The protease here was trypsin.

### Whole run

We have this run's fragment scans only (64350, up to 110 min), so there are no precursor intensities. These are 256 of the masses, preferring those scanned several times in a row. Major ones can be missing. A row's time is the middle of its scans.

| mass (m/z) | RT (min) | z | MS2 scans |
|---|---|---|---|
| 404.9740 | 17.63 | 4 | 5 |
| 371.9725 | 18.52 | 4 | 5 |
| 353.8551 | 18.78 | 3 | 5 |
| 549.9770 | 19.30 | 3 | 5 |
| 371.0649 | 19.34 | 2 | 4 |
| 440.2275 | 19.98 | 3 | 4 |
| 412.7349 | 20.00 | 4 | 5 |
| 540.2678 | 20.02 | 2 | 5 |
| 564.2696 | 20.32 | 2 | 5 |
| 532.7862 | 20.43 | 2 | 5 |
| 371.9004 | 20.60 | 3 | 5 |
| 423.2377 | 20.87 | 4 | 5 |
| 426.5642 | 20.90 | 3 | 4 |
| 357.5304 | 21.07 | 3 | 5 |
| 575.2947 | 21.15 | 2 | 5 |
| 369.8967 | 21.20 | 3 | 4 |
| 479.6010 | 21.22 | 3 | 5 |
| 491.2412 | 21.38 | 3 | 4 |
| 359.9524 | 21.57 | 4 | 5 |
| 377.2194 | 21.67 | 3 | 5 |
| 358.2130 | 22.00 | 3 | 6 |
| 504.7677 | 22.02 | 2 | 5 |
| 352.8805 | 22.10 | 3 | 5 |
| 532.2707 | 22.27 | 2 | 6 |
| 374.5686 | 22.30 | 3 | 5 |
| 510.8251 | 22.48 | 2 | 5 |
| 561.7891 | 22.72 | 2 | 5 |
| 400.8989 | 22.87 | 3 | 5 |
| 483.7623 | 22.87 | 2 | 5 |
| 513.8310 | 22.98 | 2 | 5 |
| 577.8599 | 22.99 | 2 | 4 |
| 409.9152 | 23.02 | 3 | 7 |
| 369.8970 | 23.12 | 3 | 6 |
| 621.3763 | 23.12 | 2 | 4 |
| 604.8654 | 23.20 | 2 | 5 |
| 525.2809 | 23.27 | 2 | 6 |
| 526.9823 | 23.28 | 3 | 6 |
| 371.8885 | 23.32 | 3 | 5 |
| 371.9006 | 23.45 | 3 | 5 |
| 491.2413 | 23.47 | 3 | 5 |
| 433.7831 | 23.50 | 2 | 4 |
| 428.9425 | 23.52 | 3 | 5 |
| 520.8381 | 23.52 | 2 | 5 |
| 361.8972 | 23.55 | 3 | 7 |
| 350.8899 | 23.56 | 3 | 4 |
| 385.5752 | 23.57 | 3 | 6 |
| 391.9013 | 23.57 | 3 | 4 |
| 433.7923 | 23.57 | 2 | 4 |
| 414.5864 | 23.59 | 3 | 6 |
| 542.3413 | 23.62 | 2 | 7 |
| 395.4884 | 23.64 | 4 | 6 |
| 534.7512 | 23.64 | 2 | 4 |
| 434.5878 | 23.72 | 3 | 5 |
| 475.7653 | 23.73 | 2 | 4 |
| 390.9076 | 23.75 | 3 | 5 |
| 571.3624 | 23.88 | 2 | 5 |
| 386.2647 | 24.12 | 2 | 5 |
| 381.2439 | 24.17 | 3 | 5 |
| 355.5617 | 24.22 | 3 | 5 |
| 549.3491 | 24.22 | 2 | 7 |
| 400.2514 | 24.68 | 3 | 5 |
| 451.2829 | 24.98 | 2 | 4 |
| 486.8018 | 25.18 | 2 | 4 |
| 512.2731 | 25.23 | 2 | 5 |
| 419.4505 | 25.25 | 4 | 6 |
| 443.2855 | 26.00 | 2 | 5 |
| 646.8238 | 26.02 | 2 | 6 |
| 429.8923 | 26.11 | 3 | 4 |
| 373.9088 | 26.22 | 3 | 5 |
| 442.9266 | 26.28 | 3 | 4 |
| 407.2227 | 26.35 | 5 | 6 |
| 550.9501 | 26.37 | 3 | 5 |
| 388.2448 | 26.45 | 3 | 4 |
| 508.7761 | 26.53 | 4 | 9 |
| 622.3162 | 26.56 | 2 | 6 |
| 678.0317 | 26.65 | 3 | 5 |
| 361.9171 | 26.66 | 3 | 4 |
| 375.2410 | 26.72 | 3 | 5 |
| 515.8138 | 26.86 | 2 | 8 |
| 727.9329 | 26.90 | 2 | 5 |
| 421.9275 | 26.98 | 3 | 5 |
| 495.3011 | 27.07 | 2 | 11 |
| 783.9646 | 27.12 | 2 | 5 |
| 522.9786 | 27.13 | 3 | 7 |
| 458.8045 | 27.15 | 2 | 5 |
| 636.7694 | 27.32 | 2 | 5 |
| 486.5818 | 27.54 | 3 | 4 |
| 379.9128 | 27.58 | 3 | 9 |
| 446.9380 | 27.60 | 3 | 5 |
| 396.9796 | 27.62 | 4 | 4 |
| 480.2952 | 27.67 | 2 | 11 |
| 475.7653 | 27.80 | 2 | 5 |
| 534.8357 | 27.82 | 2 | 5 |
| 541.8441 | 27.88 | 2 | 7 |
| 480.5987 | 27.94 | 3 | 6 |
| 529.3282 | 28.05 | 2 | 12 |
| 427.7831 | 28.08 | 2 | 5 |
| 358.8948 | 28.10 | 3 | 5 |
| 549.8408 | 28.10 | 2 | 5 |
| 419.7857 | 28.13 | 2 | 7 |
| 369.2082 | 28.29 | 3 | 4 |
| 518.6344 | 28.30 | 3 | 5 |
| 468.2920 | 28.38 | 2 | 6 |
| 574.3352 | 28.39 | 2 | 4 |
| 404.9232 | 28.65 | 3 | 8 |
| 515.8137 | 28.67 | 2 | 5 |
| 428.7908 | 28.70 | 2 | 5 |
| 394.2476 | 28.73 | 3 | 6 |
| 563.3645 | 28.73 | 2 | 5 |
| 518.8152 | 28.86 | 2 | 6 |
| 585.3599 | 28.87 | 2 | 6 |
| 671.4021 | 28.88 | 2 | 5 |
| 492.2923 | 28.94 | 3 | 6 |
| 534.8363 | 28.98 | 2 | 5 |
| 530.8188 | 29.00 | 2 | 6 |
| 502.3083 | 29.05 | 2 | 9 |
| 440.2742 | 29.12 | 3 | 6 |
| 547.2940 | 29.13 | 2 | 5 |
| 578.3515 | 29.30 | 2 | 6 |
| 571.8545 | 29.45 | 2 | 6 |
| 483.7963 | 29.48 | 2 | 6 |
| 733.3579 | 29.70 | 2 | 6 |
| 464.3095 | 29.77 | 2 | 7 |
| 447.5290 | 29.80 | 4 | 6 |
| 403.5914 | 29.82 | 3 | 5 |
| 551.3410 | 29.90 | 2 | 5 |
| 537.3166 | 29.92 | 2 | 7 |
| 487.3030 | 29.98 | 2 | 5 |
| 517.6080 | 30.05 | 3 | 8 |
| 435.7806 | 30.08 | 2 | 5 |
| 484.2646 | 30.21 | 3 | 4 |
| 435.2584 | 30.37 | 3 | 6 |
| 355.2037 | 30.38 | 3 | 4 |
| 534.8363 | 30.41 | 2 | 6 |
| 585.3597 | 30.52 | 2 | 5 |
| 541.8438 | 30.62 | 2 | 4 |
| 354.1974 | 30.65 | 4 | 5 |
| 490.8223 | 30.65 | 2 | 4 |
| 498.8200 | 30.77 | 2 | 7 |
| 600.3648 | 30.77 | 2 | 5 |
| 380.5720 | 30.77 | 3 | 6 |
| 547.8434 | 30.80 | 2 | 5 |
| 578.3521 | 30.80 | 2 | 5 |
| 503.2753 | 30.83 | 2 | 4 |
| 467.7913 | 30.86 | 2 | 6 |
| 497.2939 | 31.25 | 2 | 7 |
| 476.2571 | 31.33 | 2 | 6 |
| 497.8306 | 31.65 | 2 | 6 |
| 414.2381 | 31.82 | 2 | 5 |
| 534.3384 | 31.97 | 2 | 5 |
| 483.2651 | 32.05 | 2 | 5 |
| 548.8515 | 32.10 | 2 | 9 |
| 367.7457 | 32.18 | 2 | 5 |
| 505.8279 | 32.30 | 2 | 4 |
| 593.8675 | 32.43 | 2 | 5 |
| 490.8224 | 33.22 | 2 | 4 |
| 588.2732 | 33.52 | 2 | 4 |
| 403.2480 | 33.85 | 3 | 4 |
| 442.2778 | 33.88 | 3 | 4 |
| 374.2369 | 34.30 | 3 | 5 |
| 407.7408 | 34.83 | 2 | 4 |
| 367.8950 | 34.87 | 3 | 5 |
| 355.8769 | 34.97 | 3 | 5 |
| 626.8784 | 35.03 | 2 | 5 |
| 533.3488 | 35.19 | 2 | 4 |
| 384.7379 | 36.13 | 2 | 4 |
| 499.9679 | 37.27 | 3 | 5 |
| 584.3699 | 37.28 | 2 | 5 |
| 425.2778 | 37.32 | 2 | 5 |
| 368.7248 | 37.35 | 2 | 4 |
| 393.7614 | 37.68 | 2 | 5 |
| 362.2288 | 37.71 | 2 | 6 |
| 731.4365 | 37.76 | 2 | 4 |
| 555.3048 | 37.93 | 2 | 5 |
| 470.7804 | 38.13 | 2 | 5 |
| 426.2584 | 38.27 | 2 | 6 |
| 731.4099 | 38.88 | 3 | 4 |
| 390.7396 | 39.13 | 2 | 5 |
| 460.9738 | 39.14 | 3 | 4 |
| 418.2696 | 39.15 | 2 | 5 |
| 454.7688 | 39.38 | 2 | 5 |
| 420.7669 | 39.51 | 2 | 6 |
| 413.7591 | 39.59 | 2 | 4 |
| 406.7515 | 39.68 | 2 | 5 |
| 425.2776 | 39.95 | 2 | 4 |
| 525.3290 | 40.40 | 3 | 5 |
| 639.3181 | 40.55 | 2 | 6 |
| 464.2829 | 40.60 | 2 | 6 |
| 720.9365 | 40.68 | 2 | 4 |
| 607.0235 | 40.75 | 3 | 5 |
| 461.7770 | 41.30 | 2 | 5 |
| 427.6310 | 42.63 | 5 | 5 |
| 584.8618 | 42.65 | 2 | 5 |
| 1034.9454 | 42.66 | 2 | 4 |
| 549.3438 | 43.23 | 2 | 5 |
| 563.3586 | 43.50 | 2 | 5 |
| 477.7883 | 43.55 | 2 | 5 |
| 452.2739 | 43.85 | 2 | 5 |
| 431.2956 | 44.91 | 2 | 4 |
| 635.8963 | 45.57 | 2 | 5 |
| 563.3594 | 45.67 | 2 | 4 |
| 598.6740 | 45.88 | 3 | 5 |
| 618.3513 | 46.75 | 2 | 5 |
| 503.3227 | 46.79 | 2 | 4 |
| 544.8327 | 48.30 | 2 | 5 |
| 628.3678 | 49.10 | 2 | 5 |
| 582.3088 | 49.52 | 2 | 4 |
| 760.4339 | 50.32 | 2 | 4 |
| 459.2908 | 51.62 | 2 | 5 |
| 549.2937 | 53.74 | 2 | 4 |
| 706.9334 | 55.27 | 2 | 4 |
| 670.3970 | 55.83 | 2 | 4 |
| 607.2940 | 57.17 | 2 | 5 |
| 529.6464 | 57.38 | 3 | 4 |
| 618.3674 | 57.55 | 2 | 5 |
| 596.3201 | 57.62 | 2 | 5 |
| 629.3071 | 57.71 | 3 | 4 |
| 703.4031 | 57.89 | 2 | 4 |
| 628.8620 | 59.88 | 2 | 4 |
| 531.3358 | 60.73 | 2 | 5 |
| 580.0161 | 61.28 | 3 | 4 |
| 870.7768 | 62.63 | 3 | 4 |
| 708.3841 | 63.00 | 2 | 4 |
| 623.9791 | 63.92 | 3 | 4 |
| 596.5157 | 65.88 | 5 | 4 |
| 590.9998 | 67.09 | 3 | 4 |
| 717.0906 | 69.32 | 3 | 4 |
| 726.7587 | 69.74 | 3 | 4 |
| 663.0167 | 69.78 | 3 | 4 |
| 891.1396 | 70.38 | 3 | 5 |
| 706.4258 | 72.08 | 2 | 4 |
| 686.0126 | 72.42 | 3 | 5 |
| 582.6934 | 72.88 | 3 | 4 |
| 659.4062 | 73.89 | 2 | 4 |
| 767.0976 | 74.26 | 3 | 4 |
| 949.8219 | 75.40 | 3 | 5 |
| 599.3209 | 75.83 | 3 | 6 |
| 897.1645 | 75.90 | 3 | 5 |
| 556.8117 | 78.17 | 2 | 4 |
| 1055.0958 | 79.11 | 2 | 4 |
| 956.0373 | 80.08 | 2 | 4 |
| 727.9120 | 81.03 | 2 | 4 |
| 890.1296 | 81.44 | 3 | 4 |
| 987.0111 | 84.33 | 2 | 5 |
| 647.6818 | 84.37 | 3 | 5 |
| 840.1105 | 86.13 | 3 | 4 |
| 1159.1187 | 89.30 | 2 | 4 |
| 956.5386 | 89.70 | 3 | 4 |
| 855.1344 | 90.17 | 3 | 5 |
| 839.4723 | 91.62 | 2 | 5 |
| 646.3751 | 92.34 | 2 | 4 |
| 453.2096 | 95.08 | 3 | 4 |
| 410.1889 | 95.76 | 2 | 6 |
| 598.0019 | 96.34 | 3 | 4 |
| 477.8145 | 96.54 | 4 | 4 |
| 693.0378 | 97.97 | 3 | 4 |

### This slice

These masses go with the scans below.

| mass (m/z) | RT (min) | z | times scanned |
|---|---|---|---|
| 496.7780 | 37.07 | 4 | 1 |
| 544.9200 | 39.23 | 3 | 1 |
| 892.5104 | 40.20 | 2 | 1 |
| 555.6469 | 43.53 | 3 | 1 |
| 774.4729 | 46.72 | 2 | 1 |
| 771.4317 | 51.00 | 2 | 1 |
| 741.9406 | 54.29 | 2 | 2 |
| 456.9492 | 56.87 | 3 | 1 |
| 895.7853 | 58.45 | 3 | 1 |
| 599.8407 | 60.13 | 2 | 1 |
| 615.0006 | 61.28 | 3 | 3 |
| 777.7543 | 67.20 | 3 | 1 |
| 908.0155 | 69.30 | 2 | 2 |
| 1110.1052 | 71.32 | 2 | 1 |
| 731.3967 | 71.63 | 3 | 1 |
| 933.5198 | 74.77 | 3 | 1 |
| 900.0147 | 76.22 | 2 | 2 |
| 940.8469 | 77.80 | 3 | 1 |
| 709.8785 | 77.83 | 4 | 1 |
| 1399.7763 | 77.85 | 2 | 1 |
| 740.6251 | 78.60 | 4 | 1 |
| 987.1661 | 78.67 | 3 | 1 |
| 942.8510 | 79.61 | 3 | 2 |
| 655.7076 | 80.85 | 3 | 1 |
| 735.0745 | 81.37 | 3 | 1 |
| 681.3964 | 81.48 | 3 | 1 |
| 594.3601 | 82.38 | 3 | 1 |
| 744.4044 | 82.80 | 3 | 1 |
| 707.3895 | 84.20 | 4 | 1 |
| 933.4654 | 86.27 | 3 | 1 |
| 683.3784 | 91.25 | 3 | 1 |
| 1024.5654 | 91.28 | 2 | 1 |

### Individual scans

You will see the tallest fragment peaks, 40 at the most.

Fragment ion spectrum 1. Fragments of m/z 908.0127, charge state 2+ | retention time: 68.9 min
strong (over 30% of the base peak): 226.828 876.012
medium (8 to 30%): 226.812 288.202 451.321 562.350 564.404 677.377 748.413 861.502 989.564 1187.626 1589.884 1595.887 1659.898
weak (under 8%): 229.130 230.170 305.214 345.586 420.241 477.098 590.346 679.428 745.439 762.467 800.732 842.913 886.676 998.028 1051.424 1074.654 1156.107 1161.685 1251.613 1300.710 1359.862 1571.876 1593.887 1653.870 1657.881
Peptide call: [TMTpro]-DGISALQM[Oxidation]DIK[TMTpro] (confidence 0.99)
Assignments: 876.012 is prec-CH4SO++; 451.321 is y1; 564.404 is y2; 677.377 is b4; 748.413 is b5; 1187.626 is b9-CH4SO; 861.502 is b6; 562.350 is a3; 989.564 is b7; 590.346 is b3; 420.241 is b1; 762.467 is y4-CH4SO; 1251.613 is b9; 305.214 is cleaved tag; 1300.710 is b10-CH4SO; 679.428 is y3; 1161.685 is y8-CH4SO; 1074.654 is y7-CH4SO

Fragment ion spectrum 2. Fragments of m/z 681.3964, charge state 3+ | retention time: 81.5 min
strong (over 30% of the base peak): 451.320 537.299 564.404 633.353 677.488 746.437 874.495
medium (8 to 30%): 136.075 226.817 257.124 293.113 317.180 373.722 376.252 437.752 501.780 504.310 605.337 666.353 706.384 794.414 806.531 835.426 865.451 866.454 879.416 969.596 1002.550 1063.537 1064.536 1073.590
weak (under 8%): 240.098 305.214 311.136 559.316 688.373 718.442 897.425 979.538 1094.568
Peptide call: [TMTpro]-AQEIQQAYELIK[TMTpro] (confidence 0.99)
Assignments: 451.320 is y1; 633.353 is b3; 746.437 is b4; 564.404 is y2; 874.495 is b5; 677.488 is y3; 806.531 is y4; 504.310 is b2; 136.075 is imm(Y); 257.124 is internal QQ; 1073.590 is b7; 293.113 is internal YE; 1002.550 is b6; 969.596 is y5; 376.252 is b1; 718.442 is a4; 305.214 is cleaved tag

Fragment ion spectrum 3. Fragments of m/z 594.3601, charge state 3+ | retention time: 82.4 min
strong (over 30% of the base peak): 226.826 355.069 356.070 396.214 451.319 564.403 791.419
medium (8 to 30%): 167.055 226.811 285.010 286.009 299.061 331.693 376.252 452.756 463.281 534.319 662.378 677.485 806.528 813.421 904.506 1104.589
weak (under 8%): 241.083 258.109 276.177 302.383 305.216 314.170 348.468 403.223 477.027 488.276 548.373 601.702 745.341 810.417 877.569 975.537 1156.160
Peptide call: [TMTpro]-ASAQELAEILK[TMTpro] (confidence 0.99)
Assignments: 791.419 is b5; 451.319 is y1; 564.403 is y2; 662.378 is b4; 534.319 is b3; 1104.589 is b8; 904.506 is b6; 806.528 is y4; 463.281 is b2; 677.485 is y3; 376.252 is b1; 305.216 is cleaved tag; 258.109 is internal QE; 975.537 is b7; 314.170 is internal ELA; 877.569 is y5

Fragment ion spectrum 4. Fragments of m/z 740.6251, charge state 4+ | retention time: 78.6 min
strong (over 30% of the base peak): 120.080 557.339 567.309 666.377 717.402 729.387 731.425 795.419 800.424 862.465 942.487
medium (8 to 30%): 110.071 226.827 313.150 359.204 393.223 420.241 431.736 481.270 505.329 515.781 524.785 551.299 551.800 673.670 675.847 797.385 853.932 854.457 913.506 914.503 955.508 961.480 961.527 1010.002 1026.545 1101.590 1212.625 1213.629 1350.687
Peptide call: [TMTpro]-DFVEFPSQINEHWATHPQVFAR (confidence 0.99)
Assignments: 795.419 is b4; 717.402 is y6; 567.309 is b2; 666.377 is b3; 120.080 is imm(F); 942.487 is b5; 1026.545 is y9; 420.241 is b1; 1213.629 is y10 isotope; 1212.625 is y10; 854.457 is y7; 359.204 is y6++; 955.508 is y8; 313.150 is internal PSQ; 1350.687 is b9-NH3; 110.071 is imm(H); 393.223 is y3
Likely also present: [TMTpro]-LSPEMVSASTLAGDPITAR (3+, m/z 740.73): 505.329 is b2; 557.339 is y5; 729.387 is y7; 731.425 is b4; 800.424 is y8; 862.465 is b5; 913.506 is y9; 961.527 is b6; 1101.590 is y11

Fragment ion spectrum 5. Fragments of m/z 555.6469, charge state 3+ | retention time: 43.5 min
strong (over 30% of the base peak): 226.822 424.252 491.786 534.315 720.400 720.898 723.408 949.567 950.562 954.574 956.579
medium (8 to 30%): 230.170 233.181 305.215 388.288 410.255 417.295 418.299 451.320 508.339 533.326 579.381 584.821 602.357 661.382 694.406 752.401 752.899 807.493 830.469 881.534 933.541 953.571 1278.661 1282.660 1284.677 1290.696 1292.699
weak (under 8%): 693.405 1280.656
Peptide call: [TMTpro]-TGRLDYM[Oxidation]GK[TMTpro] (confidence 0.90)
Assignments: 534.315 is prec-CH4SO+++; 424.252 is b5++; 508.339 is y2; 451.320 is y1; 305.215 is cleaved tag; 830.469 is b5-NH3; 602.357 is b3-NH3

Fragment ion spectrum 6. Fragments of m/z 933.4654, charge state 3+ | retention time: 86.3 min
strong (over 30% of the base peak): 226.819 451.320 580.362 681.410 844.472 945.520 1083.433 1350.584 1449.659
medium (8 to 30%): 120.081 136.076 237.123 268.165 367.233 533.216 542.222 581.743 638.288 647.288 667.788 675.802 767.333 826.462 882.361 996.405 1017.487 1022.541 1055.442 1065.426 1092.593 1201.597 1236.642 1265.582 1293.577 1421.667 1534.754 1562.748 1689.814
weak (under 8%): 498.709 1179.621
Peptide call: YRYEQDNNPLGVIGSFTYTEK[TMTpro] (confidence 0.99)
Assignments: 681.410 is y3; 451.320 is y1; 1083.433 is b8; 580.362 is y2; 1350.584 is b11; 945.520 is y5; 844.472 is y4; 1449.659 is b12; 1236.642 is y8; 675.802 is b11++; 1421.667 is a12; 533.216 is b8-H2O++; 1065.426 is b8-H2O; 1534.754 is a13; 542.222 is b8++; 268.165 is internal PLG; 1562.748 is b13; 581.743 is b9-H2O++; 1293.577 is b10; 647.288 is b10++; 638.288 is b10-H2O++; 120.081 is imm(F); 1265.582 is a10; 1092.593 is y6; 826.462 is y4-H2O; 1689.814 is b15-NH3; 367.233 is internal PLGV; 136.076 is imm(Y); 1179.621 is y7

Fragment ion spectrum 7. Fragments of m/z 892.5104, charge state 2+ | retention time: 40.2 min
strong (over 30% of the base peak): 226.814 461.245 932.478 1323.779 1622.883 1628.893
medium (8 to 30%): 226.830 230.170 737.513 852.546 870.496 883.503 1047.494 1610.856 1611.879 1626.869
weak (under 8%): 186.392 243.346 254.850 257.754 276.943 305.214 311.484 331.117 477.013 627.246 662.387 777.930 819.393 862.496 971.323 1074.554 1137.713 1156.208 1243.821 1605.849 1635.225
Peptide call: [TMTpro]-K[TMTpro]DLTAADGQTR (confidence 0.99)
Assignments: 461.245 is y4; 932.478 is y9; 1323.779 is b7; 852.546 is b2; 883.503 is prec-H2O++; 1047.494 is y10; 737.513 is b1; 662.387 is b7++; 1137.713 is b5; 305.214 is cleaved tag; 819.393 is y8

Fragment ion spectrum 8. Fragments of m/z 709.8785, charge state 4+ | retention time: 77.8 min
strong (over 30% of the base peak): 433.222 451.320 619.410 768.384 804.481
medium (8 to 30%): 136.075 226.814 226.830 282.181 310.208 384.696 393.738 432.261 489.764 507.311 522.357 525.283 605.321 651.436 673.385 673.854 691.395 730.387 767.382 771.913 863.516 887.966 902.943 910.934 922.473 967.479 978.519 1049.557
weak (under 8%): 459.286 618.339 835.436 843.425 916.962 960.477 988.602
Peptide call: [TMTpro]-TTPSIIAYTQDGETLVGQPAK[TMTpro] with a calcium ion in place of two protons (+37.947 Da) (unlocalised) (confidence 0.40); else anything else (confidence 0.60)
Assignments: 619.410 is y3; 804.481 is b5; 451.320 is y1; 691.395 is b4; 310.208 is y3++; 522.357 is y2; 673.385 is b4-H2O; 507.311 is b2; 136.075 is imm(Y); 988.602 is b7; 960.477 is y15++; 843.425 is y13++

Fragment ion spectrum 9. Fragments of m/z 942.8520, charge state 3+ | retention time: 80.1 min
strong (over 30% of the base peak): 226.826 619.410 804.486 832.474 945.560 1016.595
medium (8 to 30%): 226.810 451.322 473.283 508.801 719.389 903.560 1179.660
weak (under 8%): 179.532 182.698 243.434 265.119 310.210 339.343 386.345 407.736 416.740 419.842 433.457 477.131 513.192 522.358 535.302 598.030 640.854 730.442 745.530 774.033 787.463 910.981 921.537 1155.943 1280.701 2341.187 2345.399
Peptide call: [TMTpro]-T[Formyl]TPSIIAYTQDGETLVGQPAK[TMTpro] (confidence 0.45); else [TMTpro]-TT[Formyl]PSIIAYTQDGETLVGQPAK[TMTpro] (confidence 0.45); else anything else (confidence 0.10)
The peaks do not settle the modification site.
Assignments for the leading candidate: 619.410 is y3; 832.474 is b5; 804.486 is y5; 1016.595 is b7; 945.560 is b6; 1179.660 is b8; 451.322 is y1; 903.560 is y6; 719.389 is b4; 535.302 is b2; 1280.701 is b9; 522.358 is y2; 787.463 is y5-NH3; 730.442 is y4-NH3; 310.210 is y3++; 265.119 is internal YT

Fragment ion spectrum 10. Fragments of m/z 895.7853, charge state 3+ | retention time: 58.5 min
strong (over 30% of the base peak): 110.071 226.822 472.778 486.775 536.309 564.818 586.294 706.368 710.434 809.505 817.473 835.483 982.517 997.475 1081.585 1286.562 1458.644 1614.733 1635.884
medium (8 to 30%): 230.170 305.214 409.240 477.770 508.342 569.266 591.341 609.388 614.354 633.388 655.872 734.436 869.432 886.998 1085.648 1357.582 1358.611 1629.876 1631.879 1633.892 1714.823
Peptide call: [TMTpro]-SIGATTHVGVTASSDTFYPGQER (confidence 0.99)
Assignments: 835.483 is b6; 564.818 is b9++; 110.071 is imm(H); 1614.733 is y15; 1458.644 is y13; 586.294 is y5; 817.473 is b6-H2O; 486.775 is b7++; 536.309 is b8++; 997.475 is y8; 1286.562 is y11; 734.436 is b5; 614.354 is b10++; 633.388 is b4; 655.872 is b11-H2O++; 477.770 is b7-H2O++; 305.214 is cleaved tag; 569.266 is y5-NH3
Likely also present: [TMTpro]-SQADYLVTTGK[TMTpro] (2+, m/z 896.01): 508.342 is y2; 591.341 is b3; 609.388 is y3; 706.368 is b4; 710.434 is y4; 809.505 is y5; 869.432 is b5; 982.517 is b6; 1081.585 is b7; 1085.648 is y7

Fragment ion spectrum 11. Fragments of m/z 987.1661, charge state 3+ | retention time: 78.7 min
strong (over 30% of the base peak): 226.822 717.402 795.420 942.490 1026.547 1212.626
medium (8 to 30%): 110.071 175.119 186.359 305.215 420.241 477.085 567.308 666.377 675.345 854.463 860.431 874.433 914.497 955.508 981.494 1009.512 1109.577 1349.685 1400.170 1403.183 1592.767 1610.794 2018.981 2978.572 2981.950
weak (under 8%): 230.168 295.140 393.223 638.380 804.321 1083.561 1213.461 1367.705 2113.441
The same neutral mass as scan 4, in a different charge state and at about the same time. Recurring here: that scan's b4, b5, y3, y6, y7, y8, y9 and y10.
Peptide call: [TMTpro]-DFVEFPSQINEHWATHPQVFAR (confidence 0.99)
Assignments: 717.402 is y6; 795.420 is b4; 942.490 is b5; 1212.626 is y10; 1026.547 is y9; 854.463 is y7; 955.508 is y8; 666.377 is b3; 1349.685 is y11; 981.494 is prec-NH3+++; 420.241 is b1; 567.308 is b2; 874.433 is b12++; 1610.794 is b11; 914.497 is a5; 675.345 is y11++; 175.119 is y1; 1592.767 is y13; 110.071 is imm(H); 305.215 is cleaved tag; 638.380 is a3; 393.223 is y3; 1367.705 is b9

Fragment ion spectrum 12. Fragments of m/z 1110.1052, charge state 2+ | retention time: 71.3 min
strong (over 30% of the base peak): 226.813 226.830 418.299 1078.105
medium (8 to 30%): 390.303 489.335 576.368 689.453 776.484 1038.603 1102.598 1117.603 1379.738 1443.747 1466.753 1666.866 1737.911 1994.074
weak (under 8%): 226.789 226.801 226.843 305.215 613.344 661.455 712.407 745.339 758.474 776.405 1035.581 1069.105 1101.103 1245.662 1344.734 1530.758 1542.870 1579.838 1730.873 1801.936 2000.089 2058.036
Peptide call: [TMTpro]-IASLSPEDQVVVM[Oxidation]QNLR (confidence 0.99)
Assignments: 1078.105 is prec-CH4SO++; 418.299 is b1; 776.484 is b5; 1038.603 is y9-CH4SO; 489.335 is b2; 1737.911 is y16-CH4SO; 689.453 is b4; 390.303 is a1; 576.368 is b3; 1102.598 is y9; 1666.866 is y15-CH4SO; 1466.753 is y13-CH4SO; 1117.603 is b8; 305.215 is cleaved tag; 661.455 is a4; 1730.873 is y15; 1245.662 is b9; 1344.734 is b10; 1579.838 is y14-CH4SO; 776.405 is y6; 758.474 is b5-H2O; 1530.758 is y13; 1101.103 is prec-H2O++; 712.407 is y6-CH4SO; 1542.870 is b12; 613.344 is y5-CH4SO

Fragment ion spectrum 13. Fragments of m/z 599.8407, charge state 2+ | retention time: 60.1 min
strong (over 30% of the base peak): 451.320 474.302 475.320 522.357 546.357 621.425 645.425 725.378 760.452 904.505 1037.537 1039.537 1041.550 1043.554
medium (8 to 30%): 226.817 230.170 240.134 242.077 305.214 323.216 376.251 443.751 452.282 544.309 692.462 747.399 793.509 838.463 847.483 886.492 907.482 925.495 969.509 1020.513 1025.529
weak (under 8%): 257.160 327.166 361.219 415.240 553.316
Peptide call: [TMTpro]-FASDLSVR (confidence 0.98)
Assignments: 474.302 is y4; 725.378 is b4; 925.495 is b6; 838.463 is b5; 907.482 is b6-H2O; 452.282 is b1; 305.214 is cleaved tag; 747.399 is y7; 257.160 is y2-NH3; 361.219 is y3

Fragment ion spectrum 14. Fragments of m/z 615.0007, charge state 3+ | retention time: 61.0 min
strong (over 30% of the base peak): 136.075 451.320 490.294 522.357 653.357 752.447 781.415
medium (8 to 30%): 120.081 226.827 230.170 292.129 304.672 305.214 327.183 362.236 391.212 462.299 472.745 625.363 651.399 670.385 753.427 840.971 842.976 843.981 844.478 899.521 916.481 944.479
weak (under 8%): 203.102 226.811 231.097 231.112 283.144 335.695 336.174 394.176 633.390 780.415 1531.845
Peptide call: [TMTpro]-GQYQYFTEAK[TMTpro] (confidence 0.99)
Assignments: 781.415 is b4; 490.294 is b2; 136.075 is imm(Y); 522.357 is y2; 451.320 is y1; 653.357 is b3; 752.447 is y4; 120.081 is imm(F); 944.479 is b5; 651.399 is y3; 625.363 is a3; 292.129 is internal QY; 916.481 is a5; 362.236 is b1; 899.521 is y5; 305.214 is cleaved tag; 462.299 is a2; 203.102 is internal TE-CO; 633.390 is y3-H2O; 231.097 is internal TE

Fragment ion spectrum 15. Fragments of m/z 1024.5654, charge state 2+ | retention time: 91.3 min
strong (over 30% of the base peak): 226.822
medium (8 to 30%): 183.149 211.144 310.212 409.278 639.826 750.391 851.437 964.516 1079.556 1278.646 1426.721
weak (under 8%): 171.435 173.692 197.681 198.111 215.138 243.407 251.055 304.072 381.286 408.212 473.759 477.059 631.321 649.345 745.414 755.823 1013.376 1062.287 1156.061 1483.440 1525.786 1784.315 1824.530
Peptide call: [TMTpro]-DTQTTLDQAFVPLVVP (confidence 0.90)
Assignments: 1079.556 is b7; 1278.646 is b9; 409.278 is y4-H2O; 964.516 is b6; 851.437 is b5; 750.391 is b4; 649.345 is b3; 215.138 is y2

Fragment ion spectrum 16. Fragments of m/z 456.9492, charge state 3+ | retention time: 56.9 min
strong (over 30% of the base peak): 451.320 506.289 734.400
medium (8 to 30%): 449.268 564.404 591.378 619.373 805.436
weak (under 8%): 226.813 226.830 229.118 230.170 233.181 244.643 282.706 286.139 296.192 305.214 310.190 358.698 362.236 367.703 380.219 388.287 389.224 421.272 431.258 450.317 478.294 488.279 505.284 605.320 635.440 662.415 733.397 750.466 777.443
Peptide call: [TMTpro]-GSGIDALK[TMTpro] (confidence 0.99)
Assignments: 451.320 is y1; 506.289 is b3; 734.400 is b5; 564.404 is y2; 619.373 is b4; 805.436 is b6; 449.268 is b2; 591.378 is a4; 635.440 is y3; 305.214 is cleaved tag; 488.279 is b3-H2O; 362.236 is b1; 750.466 is y4; 478.294 is a3; 282.706 is y2++; 777.443 is a6; 229.118 is internal ID; 431.258 is b2-H2O; 286.139 is internal GID; 421.272 is a2

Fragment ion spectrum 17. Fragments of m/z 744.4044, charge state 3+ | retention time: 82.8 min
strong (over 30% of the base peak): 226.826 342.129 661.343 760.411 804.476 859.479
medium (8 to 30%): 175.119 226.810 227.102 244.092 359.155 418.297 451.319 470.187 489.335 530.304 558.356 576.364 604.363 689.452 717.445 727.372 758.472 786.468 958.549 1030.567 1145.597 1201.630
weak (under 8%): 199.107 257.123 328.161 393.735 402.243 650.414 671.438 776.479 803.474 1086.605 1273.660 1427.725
Relative to scan 12, the neutral mass is about 12.00 Da heavier. The peaks in common include scan 12's b1, b2, b3 and b4.
Peptide call: [TMTpro]-IASLS[Formyl]PEDQVVVMQNLR (confidence 0.85); else anything else (confidence 0.15)
Assignments: 804.476 is b5; 859.479 is y7; 760.411 is y6; 342.129 is internal S[Formyl]PE; 661.343 is y5; 470.187 is internal PEDQ; 418.297 is b1; 958.549 is y8; 786.468 is b5-H2O; 689.452 is b4; 530.304 is y4; 175.119 is y1; 489.335 is b2; 227.102 is internal PE; 1030.567 is b7; 576.364 is b3; 1145.597 is b8; 244.092 is internal DQ; 1201.630 is y10; 558.356 is b3-H2O; 1086.605 is y9; 671.438 is b4-H2O; 402.243 is y3; 199.107 is internal PE-CO; 776.479 is a5; 1427.725 is y12; 1273.660 is b9

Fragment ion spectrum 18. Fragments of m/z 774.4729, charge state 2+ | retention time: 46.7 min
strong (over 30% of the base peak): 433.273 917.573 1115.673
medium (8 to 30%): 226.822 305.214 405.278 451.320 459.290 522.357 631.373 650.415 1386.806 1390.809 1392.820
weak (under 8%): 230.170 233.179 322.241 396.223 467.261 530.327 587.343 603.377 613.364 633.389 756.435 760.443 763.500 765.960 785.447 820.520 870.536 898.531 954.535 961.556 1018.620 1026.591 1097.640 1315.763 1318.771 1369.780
Peptide call: [TMTpro]-QPTPGIQAK[TMTpro] (confidence 0.99)
Assignments: 433.273 is b1; 917.573 is y6; 1115.673 is y8; 631.373 is b3; 405.278 is a1; 650.415 is y3; 522.357 is y2; 451.320 is y1; 459.290 is y6++; 305.214 is cleaved tag; 898.531 is b6; 1026.591 is b7; 603.377 is a3; 1018.620 is y7; 765.960 is prec-NH3++; 613.364 is b3-H2O; 820.520 is y5; 633.389 is y3-NH3; 785.447 is b5; 396.223 is internal PGIQ; 870.536 is a6; 530.327 is b2; 467.261 is internal PGIQA; 763.500 is y4

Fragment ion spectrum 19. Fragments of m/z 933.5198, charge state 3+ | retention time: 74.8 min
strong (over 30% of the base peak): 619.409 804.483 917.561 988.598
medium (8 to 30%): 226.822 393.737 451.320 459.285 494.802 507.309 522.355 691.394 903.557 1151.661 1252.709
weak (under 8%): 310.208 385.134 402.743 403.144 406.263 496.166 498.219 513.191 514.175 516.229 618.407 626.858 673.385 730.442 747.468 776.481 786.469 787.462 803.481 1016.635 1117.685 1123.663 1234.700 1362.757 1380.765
Peptide call: [TMTpro]-TTPSIIAYTQDGETLVGQPAK[TMTpro] (confidence 0.98)
Assignments: 619.409 is y3; 804.483 is b5; 988.598 is b7; 917.561 is b6; 1151.661 is b8; 451.320 is y1; 507.309 is b2; 903.557 is y6; 691.394 is b4; 1252.709 is b9; 522.355 is y2; 776.481 is a5; 1380.765 is b10; 730.442 is y4-NH3; 673.385 is b4-H2O; 786.469 is b5-H2O; 1117.685 is y8; 310.208 is y3++; 787.462 is y5-NH3; 406.263 is b1; 1362.757 is b10-H2O; 1016.635 is y7; 403.144 is internal DGET; 747.468 is y4; 1123.663 is a8; 1234.700 is b9-H2O

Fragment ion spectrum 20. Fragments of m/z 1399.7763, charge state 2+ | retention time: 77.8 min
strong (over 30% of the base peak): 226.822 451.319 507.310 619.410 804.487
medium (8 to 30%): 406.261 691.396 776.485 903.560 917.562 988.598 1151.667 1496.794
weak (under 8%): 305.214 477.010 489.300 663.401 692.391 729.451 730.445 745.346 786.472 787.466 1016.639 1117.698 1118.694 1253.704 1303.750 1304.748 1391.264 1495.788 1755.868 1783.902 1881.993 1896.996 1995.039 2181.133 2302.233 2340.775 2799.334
Same neutral mass as scan 19, in a different charge state, but 3 min later. Shared peaks include scan 19's b6, b7, b8, y1, y3, y6, y7 and y8.
Peptide call: [TMTpro]-TTPSIIAYTQDGETLVGQPAK[TMTpro] (confidence 0.99)
Assignments: 619.410 is y3; 804.487 is b5; 507.310 is b2; 451.319 is y1; 917.562 is b6; 988.598 is b7; 406.261 is b1; 1151.667 is b8; 691.396 is b4; 776.485 is a5; 903.560 is y6; 1496.794 is b11 isotope; 1016.639 is y7; 1118.694 is y8 isotope; 1495.788 is b11; 489.300 is b2-H2O; 1304.748 is y10 isotope; 1117.698 is y8; 1995.039 is b16; 305.214 is cleaved tag; 730.445 is y4-NH3; 786.472 is b5-H2O; 787.466 is y5-NH3; 1881.993 is y15; 1303.750 is y10; 1391.264 is prec-NH3++; 663.401 is a4

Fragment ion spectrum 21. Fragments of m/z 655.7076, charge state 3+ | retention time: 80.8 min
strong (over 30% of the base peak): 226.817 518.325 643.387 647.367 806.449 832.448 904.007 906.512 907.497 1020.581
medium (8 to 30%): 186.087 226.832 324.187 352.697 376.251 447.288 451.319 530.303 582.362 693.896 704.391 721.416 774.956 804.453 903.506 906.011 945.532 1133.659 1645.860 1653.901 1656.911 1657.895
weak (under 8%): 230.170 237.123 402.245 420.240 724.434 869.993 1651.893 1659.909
Peptide call: [TMTpro]-AAAEGQIITYIQQVR (confidence 0.99)
Assignments: 832.448 is b6; 907.497 is y7; 518.325 is b3; 647.367 is b4; 1020.581 is y8; 806.449 is y6; 643.387 is y5; 447.288 is b2; 704.391 is b5; 530.303 is y4; 945.532 is b7; 186.087 is internal GQ; 376.251 is b1; 804.453 is a6; 1133.659 is y9; 402.245 is y3

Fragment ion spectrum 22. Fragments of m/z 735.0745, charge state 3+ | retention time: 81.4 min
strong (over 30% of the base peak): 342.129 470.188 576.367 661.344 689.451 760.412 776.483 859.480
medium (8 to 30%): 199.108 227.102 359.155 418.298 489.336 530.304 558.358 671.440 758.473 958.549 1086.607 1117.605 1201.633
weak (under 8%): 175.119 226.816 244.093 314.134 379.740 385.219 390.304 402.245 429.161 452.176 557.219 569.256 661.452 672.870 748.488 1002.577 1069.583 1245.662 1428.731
Compared with scan 12, the neutral mass is about 15.99 Da lighter. Shared peaks include that scan's b1, b2, b3, b4, b5, b8 and b9. Shifted by that mass: that scan's y6 to 760.412, y9 to 1086.607.
Peptide call: [TMTpro]-IASLSPEDQVVVMQNLR (confidence 0.99)
Assignments: 776.483 is b5; 859.480 is y7; 760.412 is y6; 689.451 is b4; 470.188 is internal PEDQ; 661.344 is y5; 576.367 is b3; 342.129 is internal PED; 958.549 is y8; 758.473 is b5-H2O; 418.298 is b1; 489.336 is b2; 227.102 is internal PE; 530.304 is y4; 671.440 is b4-H2O; 558.358 is b3-H2O; 1117.605 is b8; 1201.633 is y10; 1086.607 is y9; 199.108 is internal PE-CO; 175.119 is y1; 244.093 is internal DQ; 661.452 is a4; 402.245 is y3; 748.488 is a5; 569.256 is internal PEDQV; 1002.577 is b7; 429.161 is internal SPED; 390.304 is a1; 1069.583 is y9-NH3; 385.219 is y3-NH3; 1245.662 is b9; 314.134 is internal SPE

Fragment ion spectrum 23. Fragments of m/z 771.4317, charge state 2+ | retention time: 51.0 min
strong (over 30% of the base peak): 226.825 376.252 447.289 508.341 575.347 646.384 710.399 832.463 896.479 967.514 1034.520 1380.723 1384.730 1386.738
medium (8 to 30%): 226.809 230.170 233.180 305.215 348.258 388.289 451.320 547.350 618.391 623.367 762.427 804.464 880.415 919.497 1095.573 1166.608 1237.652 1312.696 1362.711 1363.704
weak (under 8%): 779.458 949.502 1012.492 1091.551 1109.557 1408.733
Peptide call: [TMTpro]-AAQAWSDGK[TMTpro] (confidence 0.99)
Assignments: 508.341 is y2; 575.347 is b3; 646.384 is b4; 376.252 is b1; 1034.520 is b7; 710.399 is y4; 447.289 is b2; 896.479 is y5; 967.514 is y6; 832.463 is b5; 305.215 is cleaved tag; 623.367 is y3; 1166.608 is y8; 804.464 is a5; 919.497 is b6; 451.320 is y1; 618.391 is a4; 348.258 is a1; 762.427 is prec-H2O++; 1095.573 is y7; 547.350 is a3; 1091.551 is b8; 949.502 is y6-H2O

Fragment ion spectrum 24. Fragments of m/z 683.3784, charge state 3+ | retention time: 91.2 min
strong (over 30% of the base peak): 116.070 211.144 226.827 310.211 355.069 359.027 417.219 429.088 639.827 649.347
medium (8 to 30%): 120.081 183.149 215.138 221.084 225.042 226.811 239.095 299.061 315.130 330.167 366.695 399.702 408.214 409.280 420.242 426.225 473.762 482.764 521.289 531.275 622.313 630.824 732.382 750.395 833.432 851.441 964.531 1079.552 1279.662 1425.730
The same neutral mass as scan 15, in a different charge state and at about the same time. Recurring here: scan 15's b3, b4, b5, b6, b7 and y2.
Peptide call: [TMTpro]-DTQTTLDQAFVPLVVP (confidence 0.99)
Assignments: 116.070 is y1; 310.211 is internal VPL; 649.347 is b3; 851.441 is b5; 1079.552 is b7; 750.395 is b4; 833.432 is b5-H2O; 215.138 is y2; 521.289 is b2; 732.382 is b4-H2O; 120.081 is imm(F); 420.242 is b1; 409.280 is y4-H2O; 315.130 is internal DQA; 330.167 is internal TLD; 964.531 is b6; 1425.730 is b10

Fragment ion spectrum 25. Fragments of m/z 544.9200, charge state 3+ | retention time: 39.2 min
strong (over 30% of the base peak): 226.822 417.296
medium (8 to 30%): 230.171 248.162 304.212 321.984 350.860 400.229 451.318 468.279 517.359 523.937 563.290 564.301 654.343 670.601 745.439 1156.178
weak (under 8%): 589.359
Peptide call: [TMTpro]-YADEGDDYPQR (confidence 0.90)
Assignments: 400.229 is y3; 563.290 is y4; 468.279 is b1; 654.343 is b3

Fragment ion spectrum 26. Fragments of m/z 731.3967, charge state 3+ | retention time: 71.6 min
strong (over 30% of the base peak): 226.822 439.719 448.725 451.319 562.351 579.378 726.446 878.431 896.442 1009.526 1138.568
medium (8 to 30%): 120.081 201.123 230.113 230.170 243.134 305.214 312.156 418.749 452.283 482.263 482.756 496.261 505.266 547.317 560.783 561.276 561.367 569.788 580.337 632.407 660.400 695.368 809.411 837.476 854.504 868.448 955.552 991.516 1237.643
Peptide call: [TMTpro]-FQDNSLEVTQFQK[TMTpro] (confidence 0.99)
Assignments: 451.319 is y1; 726.446 is y3; 896.442 is b5; 579.378 is y2; 1138.568 is b7; 878.431 is b5-H2O; 1009.526 is b6; 562.351 is y2-NH3; 809.411 is b4; 452.283 is b1; 695.368 is b3; 955.552 is y5; 580.337 is b2; 854.504 is y4; 837.476 is y4-NH3; 230.113 is internal TQ; 1237.643 is b8; 243.134 is internal LE; 561.367 is y2-H2O; 868.448 is a5; 120.081 is imm(F); 305.214 is cleaved tag; 201.123 is internal SL; 991.516 is b6-H2O

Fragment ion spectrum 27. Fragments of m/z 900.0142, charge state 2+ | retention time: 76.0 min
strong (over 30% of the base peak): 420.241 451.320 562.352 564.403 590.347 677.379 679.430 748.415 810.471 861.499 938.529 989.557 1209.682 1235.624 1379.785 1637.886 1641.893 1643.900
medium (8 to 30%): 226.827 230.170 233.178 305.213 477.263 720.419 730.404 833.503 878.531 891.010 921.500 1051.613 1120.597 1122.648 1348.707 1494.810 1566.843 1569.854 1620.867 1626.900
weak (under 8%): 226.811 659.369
Relative to scan 1, this peptide measures about 16.00 Da lighter. The peaks in common include scan 1's b3, b4, b5, b6, b7, y1, y2 and y3. Shifted by that mass: scan 1's b9 to 1235.624.
Peptide call: [TMTpro]-DGISALQMDIK[TMTpro] (confidence 0.99)
Assignments: 564.403 is y2; 451.320 is y1; 1235.624 is b9; 861.499 is b6; 748.415 is b5; 420.241 is b1; 989.557 is b7; 590.347 is b3; 810.471 is y4; 677.379 is b4; 938.529 is y5; 679.430 is y3; 1209.682 is y8; 562.352 is a3; 1379.785 is y10; 1348.707 is b10; 1051.613 is y6; 477.263 is b2; 1120.597 is b8; 891.010 is prec-H2O++; 1122.648 is y7; 730.404 is b5-H2O; 305.213 is cleaved tag; 921.500 is y5-NH3; 720.419 is a5; 833.503 is a6; 659.369 is b4-H2O

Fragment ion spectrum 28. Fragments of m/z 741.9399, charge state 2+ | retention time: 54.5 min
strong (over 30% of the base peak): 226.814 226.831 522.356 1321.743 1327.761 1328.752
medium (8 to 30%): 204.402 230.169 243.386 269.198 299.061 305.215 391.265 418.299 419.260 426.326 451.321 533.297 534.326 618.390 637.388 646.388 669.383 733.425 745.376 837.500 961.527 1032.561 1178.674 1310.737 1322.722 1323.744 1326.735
Peptide call: [TMTpro]-NNLSLDAK[TMTpro] (confidence 0.99)
Assignments: 522.356 is y2; 961.527 is b6; 451.321 is y1; 305.215 is cleaved tag; 837.500 is y5; 733.425 is b4; 533.297 is b2; 646.388 is b3; 1032.561 is b7; 419.260 is b1; 618.390 is a3; 637.388 is y3; 391.265 is a1

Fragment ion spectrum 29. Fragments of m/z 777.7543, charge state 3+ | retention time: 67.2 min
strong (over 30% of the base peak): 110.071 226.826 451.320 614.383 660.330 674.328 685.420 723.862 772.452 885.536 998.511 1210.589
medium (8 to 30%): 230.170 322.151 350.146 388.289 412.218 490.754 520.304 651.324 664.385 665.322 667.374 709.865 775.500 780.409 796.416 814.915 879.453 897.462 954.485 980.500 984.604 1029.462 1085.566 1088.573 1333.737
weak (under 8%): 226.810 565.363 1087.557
Peptide call: [TMTpro]-NTFETTPDHVLSAYK[TMTpro] (confidence 0.99)
Assignments: 674.328 is b9++; 885.536 is y5; 772.452 is y4; 1210.589 is b8; 998.511 is b6; 451.320 is y1; 614.383 is y2; 110.071 is imm(H); 723.862 is b10++; 685.420 is y3; 796.416 is b4; 897.462 is b5; 984.604 is y6; 350.146 is internal PDH; 780.409 is b11++; 980.500 is b6-H2O; 814.915 is b12-H2O++; 667.374 is b3; 520.304 is b2; 879.453 is b5-H2O; 1333.737 is y9; 665.322 is b9-H2O++

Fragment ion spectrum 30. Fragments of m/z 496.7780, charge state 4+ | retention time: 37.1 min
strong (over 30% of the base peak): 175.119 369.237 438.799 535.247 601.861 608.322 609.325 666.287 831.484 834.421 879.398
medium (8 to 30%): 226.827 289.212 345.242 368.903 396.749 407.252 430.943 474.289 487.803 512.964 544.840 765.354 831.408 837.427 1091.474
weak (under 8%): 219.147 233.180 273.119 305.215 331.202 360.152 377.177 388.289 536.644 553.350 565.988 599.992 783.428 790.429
Peptide call: [TMTpro]-RK[TMTpro]PDNVMSASDR (confidence 0.99)
Assignments: 369.237 is b4+++; 879.398 is y8; 175.119 is y1; 535.247 is y5; 666.287 is y6; 438.799 is b2-NH3++; 601.861 is b5-NH3++; 407.252 is b5+++; 544.840 is b4-NH3++; 1091.474 is y10; 765.354 is y7; 512.964 is b8+++; 273.119 is y2-NH3; 377.177 is y3; 536.644 is b9+++; 360.152 is y3-NH3; 305.215 is cleaved tag; 553.350 is b4++

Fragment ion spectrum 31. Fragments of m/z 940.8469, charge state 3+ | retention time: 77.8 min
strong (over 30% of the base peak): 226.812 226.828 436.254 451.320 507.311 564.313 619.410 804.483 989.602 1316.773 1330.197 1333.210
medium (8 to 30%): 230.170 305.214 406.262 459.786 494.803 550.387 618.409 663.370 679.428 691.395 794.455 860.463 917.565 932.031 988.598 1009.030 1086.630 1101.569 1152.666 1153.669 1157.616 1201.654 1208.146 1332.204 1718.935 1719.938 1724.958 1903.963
Peptide call: [TMTpro]-TTPSIIAYTQDGETLVGQPAK[TMTpro] with a sodium ion in place of a proton (+21.982 Da); the site is not settled (confidence 0.40); else anything else (confidence 0.60)
Assignments: 619.410 is y3; 804.483 is b5; 451.320 is y1; 507.311 is b2; 406.262 is b1; 917.565 is b6; 988.598 is b7; 1157.616 is y19++; 305.214 is cleaved tag; 663.370 is y10++; 1903.963 is y15; 691.395 is b4; 1009.030 is y16++; 1208.146 is y20++

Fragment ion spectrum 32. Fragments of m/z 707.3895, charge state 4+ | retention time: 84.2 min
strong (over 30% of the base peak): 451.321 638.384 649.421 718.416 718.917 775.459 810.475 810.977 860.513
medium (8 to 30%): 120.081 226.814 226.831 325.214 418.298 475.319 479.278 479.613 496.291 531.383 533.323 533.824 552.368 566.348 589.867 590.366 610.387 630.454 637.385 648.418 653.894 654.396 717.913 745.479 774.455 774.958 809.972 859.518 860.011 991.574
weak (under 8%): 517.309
Peptide call: [TMTpro]-LLVDNNSEGEYAIIPASVADK[TMTpro] (confidence 0.90)
Assignments: 451.321 is y1; 637.385 is y3; 566.348 is y2; 630.454 is b3; 531.383 is b2; 418.298 is b1; 991.574 is y7; 496.291 is y7++; 717.913 is y11-NH3++; 745.479 is b4; 859.518 is b5

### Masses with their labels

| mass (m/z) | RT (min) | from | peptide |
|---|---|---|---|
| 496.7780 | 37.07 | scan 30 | [TMTpro]-RK[TMTpro]PDNVMSASDR |
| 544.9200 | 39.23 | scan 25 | [TMTpro]-YADEGDDYPQR |
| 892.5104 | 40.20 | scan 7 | [TMTpro]-K[TMTpro]DLTAADGQTR |
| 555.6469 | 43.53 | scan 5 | [TMTpro]-TGRLDYM[Oxidation]GK[TMTpro] |
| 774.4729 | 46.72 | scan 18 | [TMTpro]-QPTPGIQAK[TMTpro] |
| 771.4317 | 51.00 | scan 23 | [TMTpro]-AAQAWSDGK[TMTpro] |
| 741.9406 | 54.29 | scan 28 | [TMTpro]-NNLSLDAK[TMTpro] |
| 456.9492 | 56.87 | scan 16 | [TMTpro]-GSGIDALK[TMTpro] |
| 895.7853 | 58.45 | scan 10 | [TMTpro]-SIGATTHVGVTASSDTFYPGQER |
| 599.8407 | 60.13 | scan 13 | [TMTpro]-FASDLSVR |
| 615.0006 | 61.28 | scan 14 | [TMTpro]-GQYQYFTEAK[TMTpro] |
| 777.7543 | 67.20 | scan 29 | [TMTpro]-NTFETTPDHVLSAYK[TMTpro] |
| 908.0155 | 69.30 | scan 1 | [TMTpro]-DGISALQM[Oxidation]DIK[TMTpro] |
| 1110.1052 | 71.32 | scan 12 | [TMTpro]-IASLSPEDQVVVM[Oxidation]QNLR |
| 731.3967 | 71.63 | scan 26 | [TMTpro]-FQDNSLEVTQFQK[TMTpro] |
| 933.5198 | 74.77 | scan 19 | [TMTpro]-TTPSIIAYTQDGETLVGQPAK[TMTpro] |
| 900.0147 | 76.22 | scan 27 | [TMTpro]-DGISALQMDIK[TMTpro] |
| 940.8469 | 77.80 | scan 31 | [TMTpro]-TTPSIIAYTQDGETLVGQPAK[TMTpro] + a sodium ion in place of a proton (+21.982 Da) (site open) (only a guess) |
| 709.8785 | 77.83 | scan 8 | [TMTpro]-TTPSIIAYTQDGETLVGQPAK[TMTpro] plus a calcium ion in place of two protons (+37.947 Da), site not determined (only a guess) |
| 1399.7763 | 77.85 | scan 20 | [TMTpro]-TTPSIIAYTQDGETLVGQPAK[TMTpro] |
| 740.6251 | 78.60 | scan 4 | [TMTpro]-DFVEFPSQINEHWATHPQVFAR |
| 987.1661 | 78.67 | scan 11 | [TMTpro]-DFVEFPSQINEHWATHPQVFAR |
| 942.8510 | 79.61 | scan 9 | [TMTpro]-T[Formyl]TPSIIAYTQDGETLVGQPAK[TMTpro] (site uncertain) |
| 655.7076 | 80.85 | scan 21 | [TMTpro]-AAAEGQIITYIQQVR |
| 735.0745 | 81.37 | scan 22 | [TMTpro]-IASLSPEDQVVVMQNLR |
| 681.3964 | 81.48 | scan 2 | [TMTpro]-AQEIQQAYELIK[TMTpro] |
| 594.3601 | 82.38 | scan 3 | [TMTpro]-ASAQELAEILK[TMTpro] |
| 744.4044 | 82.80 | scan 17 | [TMTpro]-IASLS[Formyl]PEDQVVVMQNLR |
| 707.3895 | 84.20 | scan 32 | [TMTpro]-LLVDNNSEGEYAIIPASVADK[TMTpro] |
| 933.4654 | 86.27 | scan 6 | YRYEQDNNPLGVIGSFTYTEK[TMTpro] |
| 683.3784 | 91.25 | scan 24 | [TMTpro]-DTQTTLDQAFVPLVVP |
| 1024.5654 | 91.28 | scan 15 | [TMTpro]-DTQTTLDQAFVPLVVP |